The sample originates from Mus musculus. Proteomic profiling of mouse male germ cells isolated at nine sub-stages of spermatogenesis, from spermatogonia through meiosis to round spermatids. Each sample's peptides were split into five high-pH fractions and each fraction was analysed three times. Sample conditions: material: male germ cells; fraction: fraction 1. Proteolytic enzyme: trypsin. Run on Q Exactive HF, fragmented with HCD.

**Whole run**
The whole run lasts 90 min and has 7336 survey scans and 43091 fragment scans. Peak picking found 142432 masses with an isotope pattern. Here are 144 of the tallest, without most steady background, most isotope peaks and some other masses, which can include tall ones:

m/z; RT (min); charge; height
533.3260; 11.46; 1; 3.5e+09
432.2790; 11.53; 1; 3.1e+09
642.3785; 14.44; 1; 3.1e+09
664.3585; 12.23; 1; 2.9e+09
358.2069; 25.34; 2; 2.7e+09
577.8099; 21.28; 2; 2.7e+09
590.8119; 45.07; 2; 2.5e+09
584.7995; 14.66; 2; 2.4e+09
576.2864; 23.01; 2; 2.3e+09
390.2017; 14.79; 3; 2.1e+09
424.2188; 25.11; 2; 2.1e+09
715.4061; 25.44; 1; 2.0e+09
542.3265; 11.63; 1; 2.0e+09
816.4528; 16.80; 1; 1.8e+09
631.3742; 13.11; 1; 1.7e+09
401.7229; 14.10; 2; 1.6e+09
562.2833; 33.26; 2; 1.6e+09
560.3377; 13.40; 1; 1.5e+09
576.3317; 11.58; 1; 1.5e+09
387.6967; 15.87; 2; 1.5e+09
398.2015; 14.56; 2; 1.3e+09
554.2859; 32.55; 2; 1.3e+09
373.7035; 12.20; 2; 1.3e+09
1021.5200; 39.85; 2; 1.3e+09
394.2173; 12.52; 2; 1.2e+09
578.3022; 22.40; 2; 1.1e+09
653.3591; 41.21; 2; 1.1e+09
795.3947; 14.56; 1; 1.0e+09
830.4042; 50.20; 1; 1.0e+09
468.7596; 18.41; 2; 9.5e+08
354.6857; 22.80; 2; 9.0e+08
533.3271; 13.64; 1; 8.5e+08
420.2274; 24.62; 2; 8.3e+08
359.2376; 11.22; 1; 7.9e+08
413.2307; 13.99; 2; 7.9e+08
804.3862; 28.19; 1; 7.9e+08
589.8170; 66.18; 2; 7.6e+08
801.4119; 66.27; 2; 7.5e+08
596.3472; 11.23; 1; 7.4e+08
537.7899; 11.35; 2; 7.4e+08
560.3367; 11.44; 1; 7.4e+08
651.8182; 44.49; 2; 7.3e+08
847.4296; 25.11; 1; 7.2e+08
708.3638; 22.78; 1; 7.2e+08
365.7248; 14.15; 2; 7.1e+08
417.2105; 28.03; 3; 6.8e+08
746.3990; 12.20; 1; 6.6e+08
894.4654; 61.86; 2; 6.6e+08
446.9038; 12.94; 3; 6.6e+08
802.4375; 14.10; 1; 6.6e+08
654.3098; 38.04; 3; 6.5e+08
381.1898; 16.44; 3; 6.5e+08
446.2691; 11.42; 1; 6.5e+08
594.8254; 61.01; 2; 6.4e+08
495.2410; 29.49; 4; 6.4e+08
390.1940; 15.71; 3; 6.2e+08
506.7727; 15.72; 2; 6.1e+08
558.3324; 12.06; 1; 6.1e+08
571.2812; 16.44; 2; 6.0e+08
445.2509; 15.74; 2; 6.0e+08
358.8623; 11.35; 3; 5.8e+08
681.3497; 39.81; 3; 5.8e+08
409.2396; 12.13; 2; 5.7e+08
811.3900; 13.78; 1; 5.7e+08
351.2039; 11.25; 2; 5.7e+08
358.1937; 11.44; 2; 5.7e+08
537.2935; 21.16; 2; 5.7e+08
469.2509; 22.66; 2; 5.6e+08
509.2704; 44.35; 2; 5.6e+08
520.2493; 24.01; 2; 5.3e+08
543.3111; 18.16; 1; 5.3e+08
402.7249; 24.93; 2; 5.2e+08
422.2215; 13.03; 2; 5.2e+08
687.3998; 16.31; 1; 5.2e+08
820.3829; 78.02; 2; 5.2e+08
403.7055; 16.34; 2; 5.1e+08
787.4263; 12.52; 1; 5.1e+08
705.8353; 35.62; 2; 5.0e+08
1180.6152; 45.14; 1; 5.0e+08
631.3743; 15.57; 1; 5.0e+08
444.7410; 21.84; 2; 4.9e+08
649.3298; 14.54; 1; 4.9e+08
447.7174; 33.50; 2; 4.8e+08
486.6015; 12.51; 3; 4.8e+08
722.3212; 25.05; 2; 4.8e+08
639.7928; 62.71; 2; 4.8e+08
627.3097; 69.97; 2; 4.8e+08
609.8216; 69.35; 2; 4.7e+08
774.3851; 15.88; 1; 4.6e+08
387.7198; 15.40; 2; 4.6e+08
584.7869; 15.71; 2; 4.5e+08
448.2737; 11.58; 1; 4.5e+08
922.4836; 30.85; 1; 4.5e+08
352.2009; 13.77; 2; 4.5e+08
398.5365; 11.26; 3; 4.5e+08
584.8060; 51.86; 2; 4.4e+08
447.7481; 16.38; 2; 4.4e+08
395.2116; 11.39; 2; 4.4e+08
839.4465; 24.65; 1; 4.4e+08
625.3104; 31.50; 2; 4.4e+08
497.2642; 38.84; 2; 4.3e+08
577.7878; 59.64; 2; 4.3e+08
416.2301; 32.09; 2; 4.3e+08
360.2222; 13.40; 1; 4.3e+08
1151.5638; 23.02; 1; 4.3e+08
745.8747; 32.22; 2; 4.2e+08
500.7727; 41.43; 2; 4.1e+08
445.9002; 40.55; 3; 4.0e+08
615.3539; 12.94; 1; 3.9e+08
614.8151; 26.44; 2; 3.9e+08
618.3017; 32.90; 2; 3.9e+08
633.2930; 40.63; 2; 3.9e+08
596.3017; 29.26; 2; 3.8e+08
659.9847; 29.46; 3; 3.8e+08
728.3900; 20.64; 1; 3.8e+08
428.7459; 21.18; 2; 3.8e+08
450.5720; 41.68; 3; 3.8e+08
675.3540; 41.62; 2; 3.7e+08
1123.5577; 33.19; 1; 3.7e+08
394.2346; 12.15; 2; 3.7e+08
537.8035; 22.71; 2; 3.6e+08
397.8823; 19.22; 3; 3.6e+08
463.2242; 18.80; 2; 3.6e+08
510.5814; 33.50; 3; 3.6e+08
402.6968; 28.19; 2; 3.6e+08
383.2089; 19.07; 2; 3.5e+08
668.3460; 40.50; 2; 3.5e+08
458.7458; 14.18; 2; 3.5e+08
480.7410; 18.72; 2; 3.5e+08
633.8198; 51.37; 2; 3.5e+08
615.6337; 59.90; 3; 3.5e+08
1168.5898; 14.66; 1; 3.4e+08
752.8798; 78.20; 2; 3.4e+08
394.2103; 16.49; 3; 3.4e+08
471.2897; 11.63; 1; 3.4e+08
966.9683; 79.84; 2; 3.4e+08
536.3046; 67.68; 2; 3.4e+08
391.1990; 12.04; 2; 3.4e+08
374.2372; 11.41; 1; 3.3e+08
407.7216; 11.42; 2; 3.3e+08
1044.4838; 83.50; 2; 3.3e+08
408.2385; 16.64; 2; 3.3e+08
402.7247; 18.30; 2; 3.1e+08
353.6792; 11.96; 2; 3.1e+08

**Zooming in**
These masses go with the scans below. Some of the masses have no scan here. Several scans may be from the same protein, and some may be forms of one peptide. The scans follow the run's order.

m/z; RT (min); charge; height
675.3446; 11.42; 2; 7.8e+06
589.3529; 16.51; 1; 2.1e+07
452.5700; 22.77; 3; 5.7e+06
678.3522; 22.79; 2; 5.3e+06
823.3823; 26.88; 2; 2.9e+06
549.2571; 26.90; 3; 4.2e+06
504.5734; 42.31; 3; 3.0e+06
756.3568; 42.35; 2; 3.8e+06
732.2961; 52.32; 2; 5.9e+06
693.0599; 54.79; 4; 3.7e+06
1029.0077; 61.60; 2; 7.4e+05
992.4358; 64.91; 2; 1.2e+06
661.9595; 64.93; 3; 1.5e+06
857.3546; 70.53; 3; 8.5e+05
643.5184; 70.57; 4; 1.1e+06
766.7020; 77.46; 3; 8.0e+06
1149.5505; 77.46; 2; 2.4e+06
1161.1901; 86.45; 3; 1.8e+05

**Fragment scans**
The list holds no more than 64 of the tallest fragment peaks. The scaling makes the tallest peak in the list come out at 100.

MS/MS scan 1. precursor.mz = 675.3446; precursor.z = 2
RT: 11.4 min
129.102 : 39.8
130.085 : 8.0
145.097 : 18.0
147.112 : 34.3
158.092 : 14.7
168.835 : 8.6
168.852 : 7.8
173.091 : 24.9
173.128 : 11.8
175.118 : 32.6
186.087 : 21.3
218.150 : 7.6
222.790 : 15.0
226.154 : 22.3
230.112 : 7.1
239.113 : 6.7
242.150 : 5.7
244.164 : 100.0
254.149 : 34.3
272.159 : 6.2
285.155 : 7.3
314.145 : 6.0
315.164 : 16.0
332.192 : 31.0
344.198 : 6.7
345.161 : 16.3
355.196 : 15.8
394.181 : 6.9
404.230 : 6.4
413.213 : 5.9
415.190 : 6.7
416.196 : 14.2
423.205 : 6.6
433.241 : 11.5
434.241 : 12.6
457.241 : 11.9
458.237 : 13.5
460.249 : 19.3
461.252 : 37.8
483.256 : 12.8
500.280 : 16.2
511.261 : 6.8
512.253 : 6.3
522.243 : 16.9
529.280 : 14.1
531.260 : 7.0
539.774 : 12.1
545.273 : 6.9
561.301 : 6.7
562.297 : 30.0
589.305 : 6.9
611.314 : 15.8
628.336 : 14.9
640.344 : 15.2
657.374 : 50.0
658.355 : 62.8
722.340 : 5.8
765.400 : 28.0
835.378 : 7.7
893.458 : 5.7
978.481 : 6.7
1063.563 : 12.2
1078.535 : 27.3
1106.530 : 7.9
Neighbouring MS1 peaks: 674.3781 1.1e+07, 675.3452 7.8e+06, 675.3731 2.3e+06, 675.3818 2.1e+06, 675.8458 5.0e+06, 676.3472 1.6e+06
Fragment matches: y1 at 147.112, y2 at 244.164, y4 at 500.280, y5 at 628.336, y6 at 765.400, y7 at 893.458, y8^2 at 511.261, y9 at 1078.535, y9^2 at 539.774, y10^2 at 589.305, b2 at 173.091, b3 at 272.159, b5 at 457.241, b9 at 978.481, b10 at 1106.530, y1-H2O at 129.102, y1-NH3 at 130.085, y2-H2O at 226.154, y3-NH3 at 355.196, y4-NH3 at 483.256, y5-NH3 at 611.314, y9-NH3^2 at 531.260, b3-H2O at 254.149, a2 at 145.097, internal-VGQ at 285.155, internal-GQQ at 314.145, internal-QQH at 394.181, internal-VGQQ at 413.213, internal-QQHQ at 522.243
Shortlist:
1) ATVGQQHQQQPK | 0.99
From: YLP motif-containing protein 1 (Ylpm1, D3YWX2)

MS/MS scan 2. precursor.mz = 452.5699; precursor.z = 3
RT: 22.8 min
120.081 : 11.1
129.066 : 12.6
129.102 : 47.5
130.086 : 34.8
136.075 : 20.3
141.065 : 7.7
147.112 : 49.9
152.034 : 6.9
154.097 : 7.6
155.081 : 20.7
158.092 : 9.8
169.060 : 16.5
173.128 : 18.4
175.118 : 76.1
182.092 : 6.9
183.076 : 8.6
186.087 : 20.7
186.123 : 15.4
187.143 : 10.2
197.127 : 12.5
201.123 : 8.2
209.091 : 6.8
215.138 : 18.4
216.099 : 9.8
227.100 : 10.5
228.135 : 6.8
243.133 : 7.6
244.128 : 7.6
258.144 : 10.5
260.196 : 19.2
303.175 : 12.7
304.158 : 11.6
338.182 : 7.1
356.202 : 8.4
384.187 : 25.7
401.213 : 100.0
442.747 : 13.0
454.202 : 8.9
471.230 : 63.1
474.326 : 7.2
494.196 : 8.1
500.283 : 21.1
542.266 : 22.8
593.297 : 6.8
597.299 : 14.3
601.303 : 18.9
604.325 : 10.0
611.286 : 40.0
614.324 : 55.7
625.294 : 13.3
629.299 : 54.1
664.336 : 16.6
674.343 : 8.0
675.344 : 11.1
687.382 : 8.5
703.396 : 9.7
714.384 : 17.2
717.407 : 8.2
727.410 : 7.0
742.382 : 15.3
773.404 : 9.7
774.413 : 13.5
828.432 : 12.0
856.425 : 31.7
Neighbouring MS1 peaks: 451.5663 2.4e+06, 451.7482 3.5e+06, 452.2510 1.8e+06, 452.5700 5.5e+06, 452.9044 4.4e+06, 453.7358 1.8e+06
Fragment matches: y1 at 175.118, y2 at 304.158, y3 at 401.213, y4 at 500.283, y5 at 614.324, y6 at 727.410, b3 at 356.202, b4 at 471.230, b5 at 542.266, b6 at 629.299, b7 at 742.382, b8 at 856.425, y1-NH3 at 158.092, y3-NH3 at 384.187, y5-NH3 at 597.299, b4-NH3 at 454.202, b6-H2O at 611.286, a6 at 601.303, a7 at 714.384, a8 at 828.432, internal-SL-CO at 173.128, internal-VP at 197.127, internal-SL at 201.123, internal-PE-H2O at 209.091, internal-PE at 227.100, internal-LN at 228.135
Shortlist:
1) RAQDASLNVPER | 0.99
From: Myb-binding protein 1A (Mybbp1a, Q7TPV4)

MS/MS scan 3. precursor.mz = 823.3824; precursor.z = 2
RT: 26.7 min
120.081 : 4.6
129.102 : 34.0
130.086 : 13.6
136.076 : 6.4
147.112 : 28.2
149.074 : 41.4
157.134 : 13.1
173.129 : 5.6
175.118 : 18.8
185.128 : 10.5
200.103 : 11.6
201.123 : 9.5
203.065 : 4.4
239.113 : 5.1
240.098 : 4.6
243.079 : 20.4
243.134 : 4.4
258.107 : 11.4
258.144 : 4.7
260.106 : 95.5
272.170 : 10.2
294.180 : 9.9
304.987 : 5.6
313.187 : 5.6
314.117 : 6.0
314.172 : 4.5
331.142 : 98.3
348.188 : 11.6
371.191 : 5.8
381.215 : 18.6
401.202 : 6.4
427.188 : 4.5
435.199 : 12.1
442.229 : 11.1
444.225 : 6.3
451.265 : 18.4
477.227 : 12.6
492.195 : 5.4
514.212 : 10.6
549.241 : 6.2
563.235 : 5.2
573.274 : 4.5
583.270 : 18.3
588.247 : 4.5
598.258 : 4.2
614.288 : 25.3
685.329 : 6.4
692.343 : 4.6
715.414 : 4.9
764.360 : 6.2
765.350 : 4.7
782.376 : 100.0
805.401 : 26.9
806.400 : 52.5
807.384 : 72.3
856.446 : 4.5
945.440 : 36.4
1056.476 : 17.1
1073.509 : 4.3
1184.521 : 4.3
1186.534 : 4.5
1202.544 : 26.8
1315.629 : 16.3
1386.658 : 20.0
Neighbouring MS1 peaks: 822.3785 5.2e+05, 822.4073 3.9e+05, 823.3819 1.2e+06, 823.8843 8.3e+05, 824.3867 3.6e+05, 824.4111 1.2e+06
Fragment matches: y1 at 147.112, y3 at 348.188, y4 at 477.227, y5 at 614.288, y6 at 685.329, y7 at 782.376, y8 at 945.440, y9 at 1073.509, y10 at 1202.544, y11 at 1315.629, y12 at 1386.658, b2 at 260.106, b3 at 331.142, b4 at 444.225, b5 at 573.274, y1-H2O at 129.102, y1-NH3 at 130.086, y7-H2O at 764.360, y7-NH3 at 765.350, y9-NH3 at 1056.476, y10-H2O at 1184.521, b2-NH3 at 243.079, b3-NH3 at 314.117, internal-AL-CO at 157.134, internal-AL at 185.128, internal-QA at 200.103, internal-EQ-H2O at 240.098, internal-LE at 243.134, internal-EQ at 258.107, internal-QAL at 313.187, internal-ALE at 314.172, internal-LEQ at 371.191, internal-PAHE at 435.199, internal-QALE at 442.229, internal-PAHEN at 549.241, imm. Y at 136.076
Shortlist:
1) MQALEQYPAHENSK | 0.99
From: mRNA cap guanine-N(7) methyltransferase (Rnmt, Q9D0L8)

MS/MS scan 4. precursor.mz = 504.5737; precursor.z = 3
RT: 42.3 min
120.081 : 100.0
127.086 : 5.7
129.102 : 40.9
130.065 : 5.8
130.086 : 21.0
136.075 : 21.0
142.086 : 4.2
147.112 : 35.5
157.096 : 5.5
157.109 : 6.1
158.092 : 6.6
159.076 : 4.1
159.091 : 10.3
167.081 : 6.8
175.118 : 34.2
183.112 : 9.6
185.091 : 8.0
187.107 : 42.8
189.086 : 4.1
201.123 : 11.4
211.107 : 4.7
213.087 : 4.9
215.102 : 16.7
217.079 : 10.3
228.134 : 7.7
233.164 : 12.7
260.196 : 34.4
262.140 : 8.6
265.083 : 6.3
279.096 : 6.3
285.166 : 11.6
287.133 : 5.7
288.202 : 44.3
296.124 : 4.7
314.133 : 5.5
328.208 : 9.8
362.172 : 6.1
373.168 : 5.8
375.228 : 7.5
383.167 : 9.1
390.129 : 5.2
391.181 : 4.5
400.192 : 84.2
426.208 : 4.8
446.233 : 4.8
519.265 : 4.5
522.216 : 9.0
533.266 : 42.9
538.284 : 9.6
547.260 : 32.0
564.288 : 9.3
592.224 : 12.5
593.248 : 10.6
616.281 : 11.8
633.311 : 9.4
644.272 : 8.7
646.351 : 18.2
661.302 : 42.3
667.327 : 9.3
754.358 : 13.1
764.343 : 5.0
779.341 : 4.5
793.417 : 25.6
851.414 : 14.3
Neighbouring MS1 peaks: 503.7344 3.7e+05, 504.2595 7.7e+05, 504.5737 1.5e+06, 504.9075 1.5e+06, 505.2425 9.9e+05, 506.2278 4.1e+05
Fragment matches: y1 at 147.112, y2 at 260.196, y4 at 538.284, y5 at 667.327, y6 at 754.358, y7 at 851.414, y7^2 at 426.208, b2 at 285.166, b3 at 400.192, b4 at 547.260, b5 at 661.302, y1-H2O at 129.102, y1-NH3 at 130.086, b3-NH3 at 383.167, b5-NH3 at 644.272, a4 at 519.265, a5 at 633.311, internal-PS-CO at 157.096, internal-PS-H2O at 167.081, internal-PS at 185.091, internal-SE-CO at 189.086, internal-SE at 217.079, internal-YD at 279.096, internal-PSE-H2O at 296.124, internal-PSE at 314.133, internal-PSEYD at 592.224, imm. F at 120.081, imm. Y at 136.075
Shortlist:
1) RQDFNPSEYDLK | 0.99
From: Tether containing UBX domain for GLUT4 (Aspscr1, Q8VBT9)

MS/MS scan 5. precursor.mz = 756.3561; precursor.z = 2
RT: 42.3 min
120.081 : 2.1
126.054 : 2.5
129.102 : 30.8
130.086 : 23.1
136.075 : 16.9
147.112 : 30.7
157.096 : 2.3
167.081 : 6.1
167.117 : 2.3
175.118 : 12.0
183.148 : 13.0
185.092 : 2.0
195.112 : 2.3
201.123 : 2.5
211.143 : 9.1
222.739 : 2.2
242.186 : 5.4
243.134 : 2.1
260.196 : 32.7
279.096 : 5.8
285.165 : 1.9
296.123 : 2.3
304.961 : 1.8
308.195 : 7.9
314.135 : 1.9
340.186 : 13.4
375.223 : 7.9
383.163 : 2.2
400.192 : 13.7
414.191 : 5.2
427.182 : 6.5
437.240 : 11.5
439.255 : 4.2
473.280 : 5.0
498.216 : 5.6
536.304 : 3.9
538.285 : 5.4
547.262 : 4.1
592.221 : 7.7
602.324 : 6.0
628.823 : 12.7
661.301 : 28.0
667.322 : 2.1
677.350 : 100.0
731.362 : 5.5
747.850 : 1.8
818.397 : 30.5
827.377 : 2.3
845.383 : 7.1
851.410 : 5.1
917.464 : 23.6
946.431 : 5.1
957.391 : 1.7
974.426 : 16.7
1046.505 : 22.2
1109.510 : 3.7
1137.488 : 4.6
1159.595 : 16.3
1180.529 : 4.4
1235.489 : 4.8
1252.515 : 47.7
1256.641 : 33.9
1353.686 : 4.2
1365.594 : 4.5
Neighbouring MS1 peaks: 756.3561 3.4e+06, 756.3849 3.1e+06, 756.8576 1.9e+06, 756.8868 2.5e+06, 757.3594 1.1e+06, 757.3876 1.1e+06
The same neutral mass as scan 4, at another charge and at about the same time. The peaks in common include scan 4's b3, b4, b5, y1, y2, y4, y5 and y7.
Fragment matches: y1 at 147.112, y2 at 260.196, y3 at 375.223, y4 at 538.285, y5 at 667.322, y7 at 851.410, b2 at 285.165, b3 at 400.192, b4 at 547.262, b5 at 661.301, b7 at 845.383, b8 at 974.426, b9 at 1137.488, b10 at 1252.515, b11 at 1365.594, y1-H2O at 129.102, y1-NH3 at 130.086, y2-H2O at 242.186, b3-NH3 at 383.163, b7-H2O at 827.377, b7-H2O^2 at 414.191, b8-NH3 at 957.391, b10-NH3 at 1235.489, a8 at 946.431, p-NH3^2 at 747.850, internal-PSE-H2O at 296.123, internal-PSE at 314.135, internal-PSEYD at 592.221, imm. F at 120.081, imm. Y at 136.075
Shortlist:
1) RQDFNPSEYDLK | 0.99
From: Tether containing UBX domain for GLUT4 (Aspscr1, Q8VBT9)
Likely co-fragmented peptide: ASPPLEVSEEQVAR, charge 2, m/z 756.38; its peaks: y1 at 175.118, y4 at 473.280, y5 at 602.324, y6 at 731.362, y7 at 818.397, y8 at 917.464, y9 at 1046.505, y10 at 1159.595, y11 at 1256.641, y12 at 1353.686

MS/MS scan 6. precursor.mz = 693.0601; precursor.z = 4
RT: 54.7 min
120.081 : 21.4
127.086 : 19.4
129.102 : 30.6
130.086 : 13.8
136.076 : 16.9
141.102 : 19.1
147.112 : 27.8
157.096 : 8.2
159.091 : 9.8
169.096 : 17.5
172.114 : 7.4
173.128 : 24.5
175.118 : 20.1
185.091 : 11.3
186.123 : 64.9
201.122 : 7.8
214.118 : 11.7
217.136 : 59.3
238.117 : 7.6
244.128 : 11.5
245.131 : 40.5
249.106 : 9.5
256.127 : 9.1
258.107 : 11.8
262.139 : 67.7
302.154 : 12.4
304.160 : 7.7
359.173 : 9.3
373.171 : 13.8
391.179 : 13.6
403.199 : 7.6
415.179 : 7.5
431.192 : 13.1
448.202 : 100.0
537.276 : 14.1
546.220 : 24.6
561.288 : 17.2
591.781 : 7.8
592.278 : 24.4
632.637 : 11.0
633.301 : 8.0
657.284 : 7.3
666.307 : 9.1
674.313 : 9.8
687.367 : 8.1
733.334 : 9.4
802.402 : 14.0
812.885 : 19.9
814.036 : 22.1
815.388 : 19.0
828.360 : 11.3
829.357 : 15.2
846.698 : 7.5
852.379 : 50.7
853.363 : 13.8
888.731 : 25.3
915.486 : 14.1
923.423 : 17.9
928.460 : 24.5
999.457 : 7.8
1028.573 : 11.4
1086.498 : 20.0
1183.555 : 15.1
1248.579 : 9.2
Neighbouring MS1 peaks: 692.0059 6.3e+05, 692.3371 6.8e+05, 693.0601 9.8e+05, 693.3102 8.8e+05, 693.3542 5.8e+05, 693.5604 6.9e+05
Fragment matches: y1 at 175.118, y4 at 537.276, y7 at 923.423, y10 at 1248.579, y13^2 at 812.885, y15^3 at 632.637, y19^3 at 814.036, y20^3 at 852.379, b2 at 214.118, a2 at 186.123, imm. F at 120.081, imm. Y at 136.076, imm. W at 159.091
Shortlist:
1) NVDNEWDRDYGRPLDEQESQFR with an M+1 precursor | 0.90
From: YLP motif-containing protein 1 (Ylpm1, D3YWX2)

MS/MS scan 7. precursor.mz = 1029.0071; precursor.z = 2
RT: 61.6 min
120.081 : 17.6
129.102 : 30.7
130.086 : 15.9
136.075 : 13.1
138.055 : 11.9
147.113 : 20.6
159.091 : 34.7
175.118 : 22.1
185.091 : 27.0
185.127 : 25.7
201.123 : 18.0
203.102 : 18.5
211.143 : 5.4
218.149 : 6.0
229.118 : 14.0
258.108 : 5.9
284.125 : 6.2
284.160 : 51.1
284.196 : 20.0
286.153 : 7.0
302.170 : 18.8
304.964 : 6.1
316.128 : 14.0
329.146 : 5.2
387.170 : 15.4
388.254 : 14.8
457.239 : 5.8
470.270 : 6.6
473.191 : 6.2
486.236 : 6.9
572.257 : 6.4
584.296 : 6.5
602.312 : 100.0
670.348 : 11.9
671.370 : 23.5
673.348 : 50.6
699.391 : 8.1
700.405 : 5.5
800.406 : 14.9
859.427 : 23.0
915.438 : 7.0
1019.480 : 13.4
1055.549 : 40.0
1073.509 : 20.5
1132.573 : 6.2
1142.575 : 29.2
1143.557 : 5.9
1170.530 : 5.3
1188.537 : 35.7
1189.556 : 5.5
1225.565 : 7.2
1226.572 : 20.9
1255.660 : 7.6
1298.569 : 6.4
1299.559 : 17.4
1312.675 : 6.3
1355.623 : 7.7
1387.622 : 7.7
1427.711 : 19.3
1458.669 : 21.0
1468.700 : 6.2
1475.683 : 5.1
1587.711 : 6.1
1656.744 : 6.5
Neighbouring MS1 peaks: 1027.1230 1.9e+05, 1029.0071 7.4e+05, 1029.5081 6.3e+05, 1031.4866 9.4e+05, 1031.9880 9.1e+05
Fragment matches: y1 at 147.113, y5 at 602.312, y6 at 673.348, y7 at 859.427, y9 at 1055.549, y10 at 1142.575, y11 at 1255.660, y12 at 1312.675, y13 at 1427.711, b2 at 203.102, b3 at 302.170, b9 at 915.438, y1-H2O at 129.102, y1-NH3 at 130.086, y5-H2O at 584.296, b2-H2O at 185.091, b3-H2O at 284.160, internal-TV at 201.123, internal-QE at 258.108, internal-VW at 286.153, internal-VND at 329.146, imm. W at 159.091
Shortlist:
1) TTVVNDN(deam)GLSPVWAPTQEK | 0.98
From: 1-phosphatidylinositol 4,5-bisphosphate phosphodiesterase gamma-2 (Plcg2, Q8CIH5)

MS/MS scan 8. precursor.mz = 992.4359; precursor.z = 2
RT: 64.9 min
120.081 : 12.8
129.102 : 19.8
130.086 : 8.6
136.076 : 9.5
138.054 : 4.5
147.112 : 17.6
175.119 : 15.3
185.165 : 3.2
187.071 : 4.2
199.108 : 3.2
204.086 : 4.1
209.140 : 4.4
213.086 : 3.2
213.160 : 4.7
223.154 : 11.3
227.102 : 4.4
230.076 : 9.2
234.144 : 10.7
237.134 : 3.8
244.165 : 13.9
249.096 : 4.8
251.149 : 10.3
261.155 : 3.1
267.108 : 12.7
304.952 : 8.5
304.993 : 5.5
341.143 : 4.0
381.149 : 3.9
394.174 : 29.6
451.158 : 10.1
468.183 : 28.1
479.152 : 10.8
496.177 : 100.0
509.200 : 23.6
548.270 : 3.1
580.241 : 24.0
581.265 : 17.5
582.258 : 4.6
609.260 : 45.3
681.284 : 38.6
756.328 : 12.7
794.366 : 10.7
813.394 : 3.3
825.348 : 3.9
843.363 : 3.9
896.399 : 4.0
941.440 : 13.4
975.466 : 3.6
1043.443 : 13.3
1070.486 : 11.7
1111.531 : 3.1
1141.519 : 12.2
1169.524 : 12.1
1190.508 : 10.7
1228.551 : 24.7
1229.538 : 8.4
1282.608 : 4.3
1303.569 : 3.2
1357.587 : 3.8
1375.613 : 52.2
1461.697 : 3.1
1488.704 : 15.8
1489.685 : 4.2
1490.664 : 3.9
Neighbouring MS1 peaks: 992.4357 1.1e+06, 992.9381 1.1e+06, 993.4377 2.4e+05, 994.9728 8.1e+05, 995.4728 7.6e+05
Fragment matches: y1 at 147.112, y2 at 234.144, y3 at 394.174, y4 at 509.200, y5 at 580.241, y6 at 681.284, y7 at 794.366, y8 at 941.440, y9 at 1070.486, y10 at 1141.519, y11 at 1228.551, y12 at 1375.613, y13 at 1488.704, y14^2 at 813.394, b2 at 230.076, b4 at 496.177, b5 at 609.260, b6 at 756.328, b7 at 843.363, b9 at 1043.443, b10 at 1190.508, y1-H2O at 129.102, y1-NH3 at 130.086, y12-H2O at 1357.587, b4-NH3 at 479.152, b7-H2O at 825.348, b8-H2O at 896.399, a4 at 468.183, a5 at 581.265, internal-AD at 187.071, internal-HI-CO at 223.154, internal-EH-H2O at 249.096, internal-HI at 251.149, internal-EH at 267.108, internal-NEH at 381.149, imm. F at 120.081
Shortlist:
1) DNEHIFSAEFITADC(cam)SK | 0.99
From: mRNA cap guanine-N(7) methyltransferase (Rnmt, Q9D0L8)

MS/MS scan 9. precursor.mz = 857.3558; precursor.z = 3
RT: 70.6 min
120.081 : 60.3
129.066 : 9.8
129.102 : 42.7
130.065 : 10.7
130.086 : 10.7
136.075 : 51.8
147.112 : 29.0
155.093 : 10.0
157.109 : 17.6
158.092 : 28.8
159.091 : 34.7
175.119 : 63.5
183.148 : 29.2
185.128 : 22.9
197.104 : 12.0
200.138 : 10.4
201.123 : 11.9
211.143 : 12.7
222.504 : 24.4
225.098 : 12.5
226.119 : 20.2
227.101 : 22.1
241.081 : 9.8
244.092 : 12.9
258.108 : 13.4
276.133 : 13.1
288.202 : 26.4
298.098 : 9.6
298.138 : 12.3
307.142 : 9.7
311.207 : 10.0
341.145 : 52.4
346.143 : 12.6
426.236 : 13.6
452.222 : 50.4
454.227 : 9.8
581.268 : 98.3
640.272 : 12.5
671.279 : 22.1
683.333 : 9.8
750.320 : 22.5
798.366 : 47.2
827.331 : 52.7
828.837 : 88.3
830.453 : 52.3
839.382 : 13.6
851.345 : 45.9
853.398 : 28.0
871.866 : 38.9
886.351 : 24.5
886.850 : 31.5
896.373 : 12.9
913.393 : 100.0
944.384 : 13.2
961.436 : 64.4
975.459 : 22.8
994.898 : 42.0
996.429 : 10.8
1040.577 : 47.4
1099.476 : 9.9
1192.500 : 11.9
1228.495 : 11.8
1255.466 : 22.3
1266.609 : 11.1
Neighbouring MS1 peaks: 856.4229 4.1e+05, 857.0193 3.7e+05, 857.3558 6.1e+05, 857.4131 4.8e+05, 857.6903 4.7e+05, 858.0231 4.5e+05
Fragment matches: y1 at 175.119, y4 at 452.222, y5 at 581.268, y7 at 827.331, y11^2 at 671.279, y13^2 at 828.837, y14^2 at 886.351, b5 at 683.333, b6 at 798.366, b7 at 913.393, b8 at 1099.476, b11^2 at 750.320, b13^2 at 871.866, b15^2 at 994.898, y1-H2O at 157.109, y1-NH3 at 158.092, b2-NH3 at 197.104, b7-NH3 at 896.373, p-NH3^3 at 851.345, internal-DQ at 244.092, imm. Y at 136.075, imm. W at 159.091, y14^2 isotope at 886.850
Shortlist:
1) RGPWWDDWERDQDMDEGYGR with an M+1 precursor | 0.99
From: YLP motif-containing protein 1 (Ylpm1, D3YWX2)

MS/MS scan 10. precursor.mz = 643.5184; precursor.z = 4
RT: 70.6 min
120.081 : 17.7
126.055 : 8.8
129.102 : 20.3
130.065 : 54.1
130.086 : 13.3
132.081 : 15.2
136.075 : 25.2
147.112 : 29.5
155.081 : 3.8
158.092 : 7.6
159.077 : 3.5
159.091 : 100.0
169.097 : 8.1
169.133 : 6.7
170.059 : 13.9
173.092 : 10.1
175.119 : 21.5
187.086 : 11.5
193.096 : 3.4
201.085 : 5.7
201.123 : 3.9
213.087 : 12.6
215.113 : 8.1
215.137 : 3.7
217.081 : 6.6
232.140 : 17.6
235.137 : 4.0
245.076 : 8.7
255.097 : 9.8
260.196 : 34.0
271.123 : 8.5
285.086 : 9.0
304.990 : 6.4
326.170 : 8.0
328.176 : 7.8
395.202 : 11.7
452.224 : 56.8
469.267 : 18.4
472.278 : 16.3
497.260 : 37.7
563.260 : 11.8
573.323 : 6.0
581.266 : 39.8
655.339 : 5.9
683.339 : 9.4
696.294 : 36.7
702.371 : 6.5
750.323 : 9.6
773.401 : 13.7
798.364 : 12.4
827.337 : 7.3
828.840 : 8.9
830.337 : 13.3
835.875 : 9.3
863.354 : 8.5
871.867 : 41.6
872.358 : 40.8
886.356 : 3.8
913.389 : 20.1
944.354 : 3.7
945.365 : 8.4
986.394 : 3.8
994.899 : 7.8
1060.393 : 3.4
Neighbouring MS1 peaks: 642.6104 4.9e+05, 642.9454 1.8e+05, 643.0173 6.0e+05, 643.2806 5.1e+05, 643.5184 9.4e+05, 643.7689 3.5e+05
Fragment matches: y1 at 175.119, y2 at 232.140, y3 at 395.202, y4 at 452.224, y5 at 581.266, y6 at 696.294, y7 at 827.337, y13^2 at 828.840, y14^2 at 886.356, b4 at 497.260, b5 at 683.339, b6 at 798.364, b7 at 913.389, b11^2 at 750.323, b13^2 at 871.867, b15^2 at 994.899, y1-NH3 at 158.092, y2-NH3 at 215.113, y5-H2O at 563.260, b13-NH3^2 at 863.354, b15-NH3^2 at 986.394, a4 at 469.267, internal-GP at 155.081, internal-DE-CO at 217.081, internal-DE at 245.076, imm. Y at 136.075, imm. W at 159.091
Shortlist:
1) RGPWWDDWERDQDMDEGYGR with an M+2 precursor | 0.99
From: YLP motif-containing protein 1 (Ylpm1, D3YWX2)

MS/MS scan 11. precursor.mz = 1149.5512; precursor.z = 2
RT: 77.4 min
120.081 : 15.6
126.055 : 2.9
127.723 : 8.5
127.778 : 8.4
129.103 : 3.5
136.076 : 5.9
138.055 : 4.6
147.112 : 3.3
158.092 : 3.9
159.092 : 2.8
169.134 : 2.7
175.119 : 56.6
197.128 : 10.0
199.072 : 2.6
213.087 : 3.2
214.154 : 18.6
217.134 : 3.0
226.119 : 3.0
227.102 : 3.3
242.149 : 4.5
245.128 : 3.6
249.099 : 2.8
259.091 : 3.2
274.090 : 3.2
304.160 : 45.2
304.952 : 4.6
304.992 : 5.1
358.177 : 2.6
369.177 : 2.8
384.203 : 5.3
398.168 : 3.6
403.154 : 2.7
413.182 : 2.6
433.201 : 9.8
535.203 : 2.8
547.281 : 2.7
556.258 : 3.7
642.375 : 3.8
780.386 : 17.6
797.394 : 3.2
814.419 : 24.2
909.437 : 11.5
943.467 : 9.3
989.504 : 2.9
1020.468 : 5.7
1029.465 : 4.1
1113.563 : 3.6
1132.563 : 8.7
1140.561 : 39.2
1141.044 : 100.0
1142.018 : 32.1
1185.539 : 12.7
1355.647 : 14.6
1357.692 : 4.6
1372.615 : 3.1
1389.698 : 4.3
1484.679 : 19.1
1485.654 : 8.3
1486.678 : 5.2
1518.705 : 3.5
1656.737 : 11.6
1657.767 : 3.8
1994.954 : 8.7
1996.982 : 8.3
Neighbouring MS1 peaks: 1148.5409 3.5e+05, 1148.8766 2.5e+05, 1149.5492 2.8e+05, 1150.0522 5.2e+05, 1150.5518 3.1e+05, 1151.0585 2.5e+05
Fragment matches: y1 at 175.119, y2 at 304.160, y3 at 433.201, y6 at 780.386, y7 at 909.437, y9 at 1185.539, y11 at 1355.647, y12 at 1484.679, y14 at 1656.737, b2 at 242.149, b5 at 642.375, b7 at 814.419, b8 at 943.467, b10 at 1113.563, b12 at 1389.698, b13 at 1518.705, b17 at 1994.954, y1-NH3 at 158.092, y8-H2O at 1020.468, b7-NH3 at 797.394, a2 at 214.154, p-H2O^2 at 1140.561, p-NH3^2 at 1141.044, internal-PF-CO at 217.134, internal-PF at 245.128, internal-EE at 259.091, imm. F at 120.081
Shortlist:
1) QLPFRGDEGIFEESFIEER | 0.99
From: Sorting nexin 12 (Snx12, Q3V2H3)

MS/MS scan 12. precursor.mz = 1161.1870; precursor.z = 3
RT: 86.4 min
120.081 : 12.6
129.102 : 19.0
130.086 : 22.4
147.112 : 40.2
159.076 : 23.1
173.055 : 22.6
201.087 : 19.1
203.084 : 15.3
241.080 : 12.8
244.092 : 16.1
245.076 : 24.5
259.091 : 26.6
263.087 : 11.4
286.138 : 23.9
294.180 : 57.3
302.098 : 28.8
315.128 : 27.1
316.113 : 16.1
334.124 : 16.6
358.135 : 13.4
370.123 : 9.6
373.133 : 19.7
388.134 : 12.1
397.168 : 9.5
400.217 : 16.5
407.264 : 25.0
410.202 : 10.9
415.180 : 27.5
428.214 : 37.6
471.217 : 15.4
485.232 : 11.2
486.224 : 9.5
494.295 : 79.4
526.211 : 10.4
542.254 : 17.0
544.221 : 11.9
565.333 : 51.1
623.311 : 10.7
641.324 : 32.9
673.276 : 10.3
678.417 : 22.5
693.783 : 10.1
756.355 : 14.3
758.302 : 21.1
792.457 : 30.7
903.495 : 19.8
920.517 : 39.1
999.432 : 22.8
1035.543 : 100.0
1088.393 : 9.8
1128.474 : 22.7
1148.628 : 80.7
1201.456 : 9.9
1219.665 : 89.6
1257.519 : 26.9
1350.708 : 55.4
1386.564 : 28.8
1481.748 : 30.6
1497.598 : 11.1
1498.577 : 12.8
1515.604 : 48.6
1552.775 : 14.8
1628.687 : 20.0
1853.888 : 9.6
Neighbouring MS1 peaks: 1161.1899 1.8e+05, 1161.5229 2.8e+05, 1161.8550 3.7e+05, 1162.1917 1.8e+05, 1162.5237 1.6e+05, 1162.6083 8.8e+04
Fragment matches: y1 at 147.112, y2 at 294.180, y3 at 407.264, y4 at 494.295, y5 at 565.333, y6 at 678.417, y7 at 792.457, y8 at 920.517, y9 at 1035.543, y10 at 1148.628, y11 at 1219.665, y12 at 1350.708, y13 at 1481.748, y14 at 1552.775, y17 at 1853.888, b3 at 244.092, b4 at 315.128, b5 at 428.214, b6 at 485.232, b7 at 542.254, b8 at 641.324, b9 at 756.355, b11 at 999.432, b12 at 1128.474, b13 at 1257.519, b14 at 1386.564, b15 at 1515.604, b16 at 1628.687, y1-H2O at 129.102, y1-NH3 at 130.086, y8-NH3 at 903.495, b5-H2O at 410.202, b8-H2O at 623.311, b15-H2O at 1497.598, b15-NH3 at 1498.577, a5 at 400.217, internal-AS at 159.076, internal-GN(deam) at 173.055, internal-EA at 201.087, internal-AM at 203.084, internal-EE-H2O at 241.080, internal-DE at 245.076, internal-EE at 259.091, internal-MM at 263.087, internal-LGD at 286.138, internal-GDE at 302.098, internal-DEA at 316.113, internal-AMM at 334.124, internal-DQN at 358.135, internal-EEE-H2O at 370.123, internal-NEE at 373.133, internal-EEE at 388.134, internal-ELGD at 415.180, internal-LDQN at 471.217, imm. F at 120.081
Shortlist:
1) AGN(deam)ALGGVDNEEEEELGDEAMMALDQNLASLFK | 0.95
From: Myb-binding protein 1A (Mybbp1a, Q7TPV4)

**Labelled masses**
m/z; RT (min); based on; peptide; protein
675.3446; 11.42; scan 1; ATVGQQHQQQPK; Ylpm1
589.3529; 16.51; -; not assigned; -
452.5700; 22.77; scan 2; RAQDASLNVPER; Mybbp1a
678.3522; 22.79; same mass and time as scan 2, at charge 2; RAQDASLNVPER; Mybbp1a
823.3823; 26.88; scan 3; MQALEQYPAHENSK; Rnmt
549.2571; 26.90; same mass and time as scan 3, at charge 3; MQALEQYPAHENSK; Rnmt
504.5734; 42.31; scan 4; RQDFNPSEYDLK; Aspscr1
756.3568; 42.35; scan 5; RQDFNPSEYDLK; Aspscr1
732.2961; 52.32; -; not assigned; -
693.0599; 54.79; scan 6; NVDNEWDRDYGRPLDEQESQFR with an M+1 precursor; Ylpm1
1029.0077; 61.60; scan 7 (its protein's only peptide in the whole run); TTVVNDN(deam)GLSPVWAPTQEK; Plcg2 (rests on one peptide)
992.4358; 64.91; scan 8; DNEHIFSAEFITADC(cam)SK; Rnmt
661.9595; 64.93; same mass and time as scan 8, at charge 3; DNEHIFSAEFITADC(cam)SK; Rnmt
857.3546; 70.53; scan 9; RGPWWDDWERDQDMDEGYGR with an M+1 precursor; Ylpm1
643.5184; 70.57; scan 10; RGPWWDDWERDQDMDEGYGR with an M+2 precursor; Ylpm1
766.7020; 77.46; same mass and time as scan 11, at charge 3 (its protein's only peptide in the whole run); QLPFRGDEGIFEESFIEER; Snx12 (rests on one peptide)
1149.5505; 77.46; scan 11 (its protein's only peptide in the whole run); QLPFRGDEGIFEESFIEER; Snx12 (rests on one peptide)
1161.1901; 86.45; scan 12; AGN(deam)ALGGVDNEEEEELGDEAMMALDQNLASLFK; Mybbp1a

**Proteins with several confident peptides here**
- Scans 1, 6, 9 and 10: 3 peptides of YLP motif-containing protein 1 (Ylpm1, D3YWX2). These scans cover residues 837-848, 1256-1275 and 1298-1319 of its 2139 residues.
- Scans 2 and 12: 2 peptides of Myb-binding protein 1A (Mybbp1a, Q7TPV4). These scans cover residues 430-441 and 765-797 of its 1344 residues.
- Scans 3 and 8: 2 peptides of mRNA cap guanine-N(7) methyltransferase (Rnmt, Q9D0L8). These scans cover residues 237-253 and 404-417 of its 465 residues.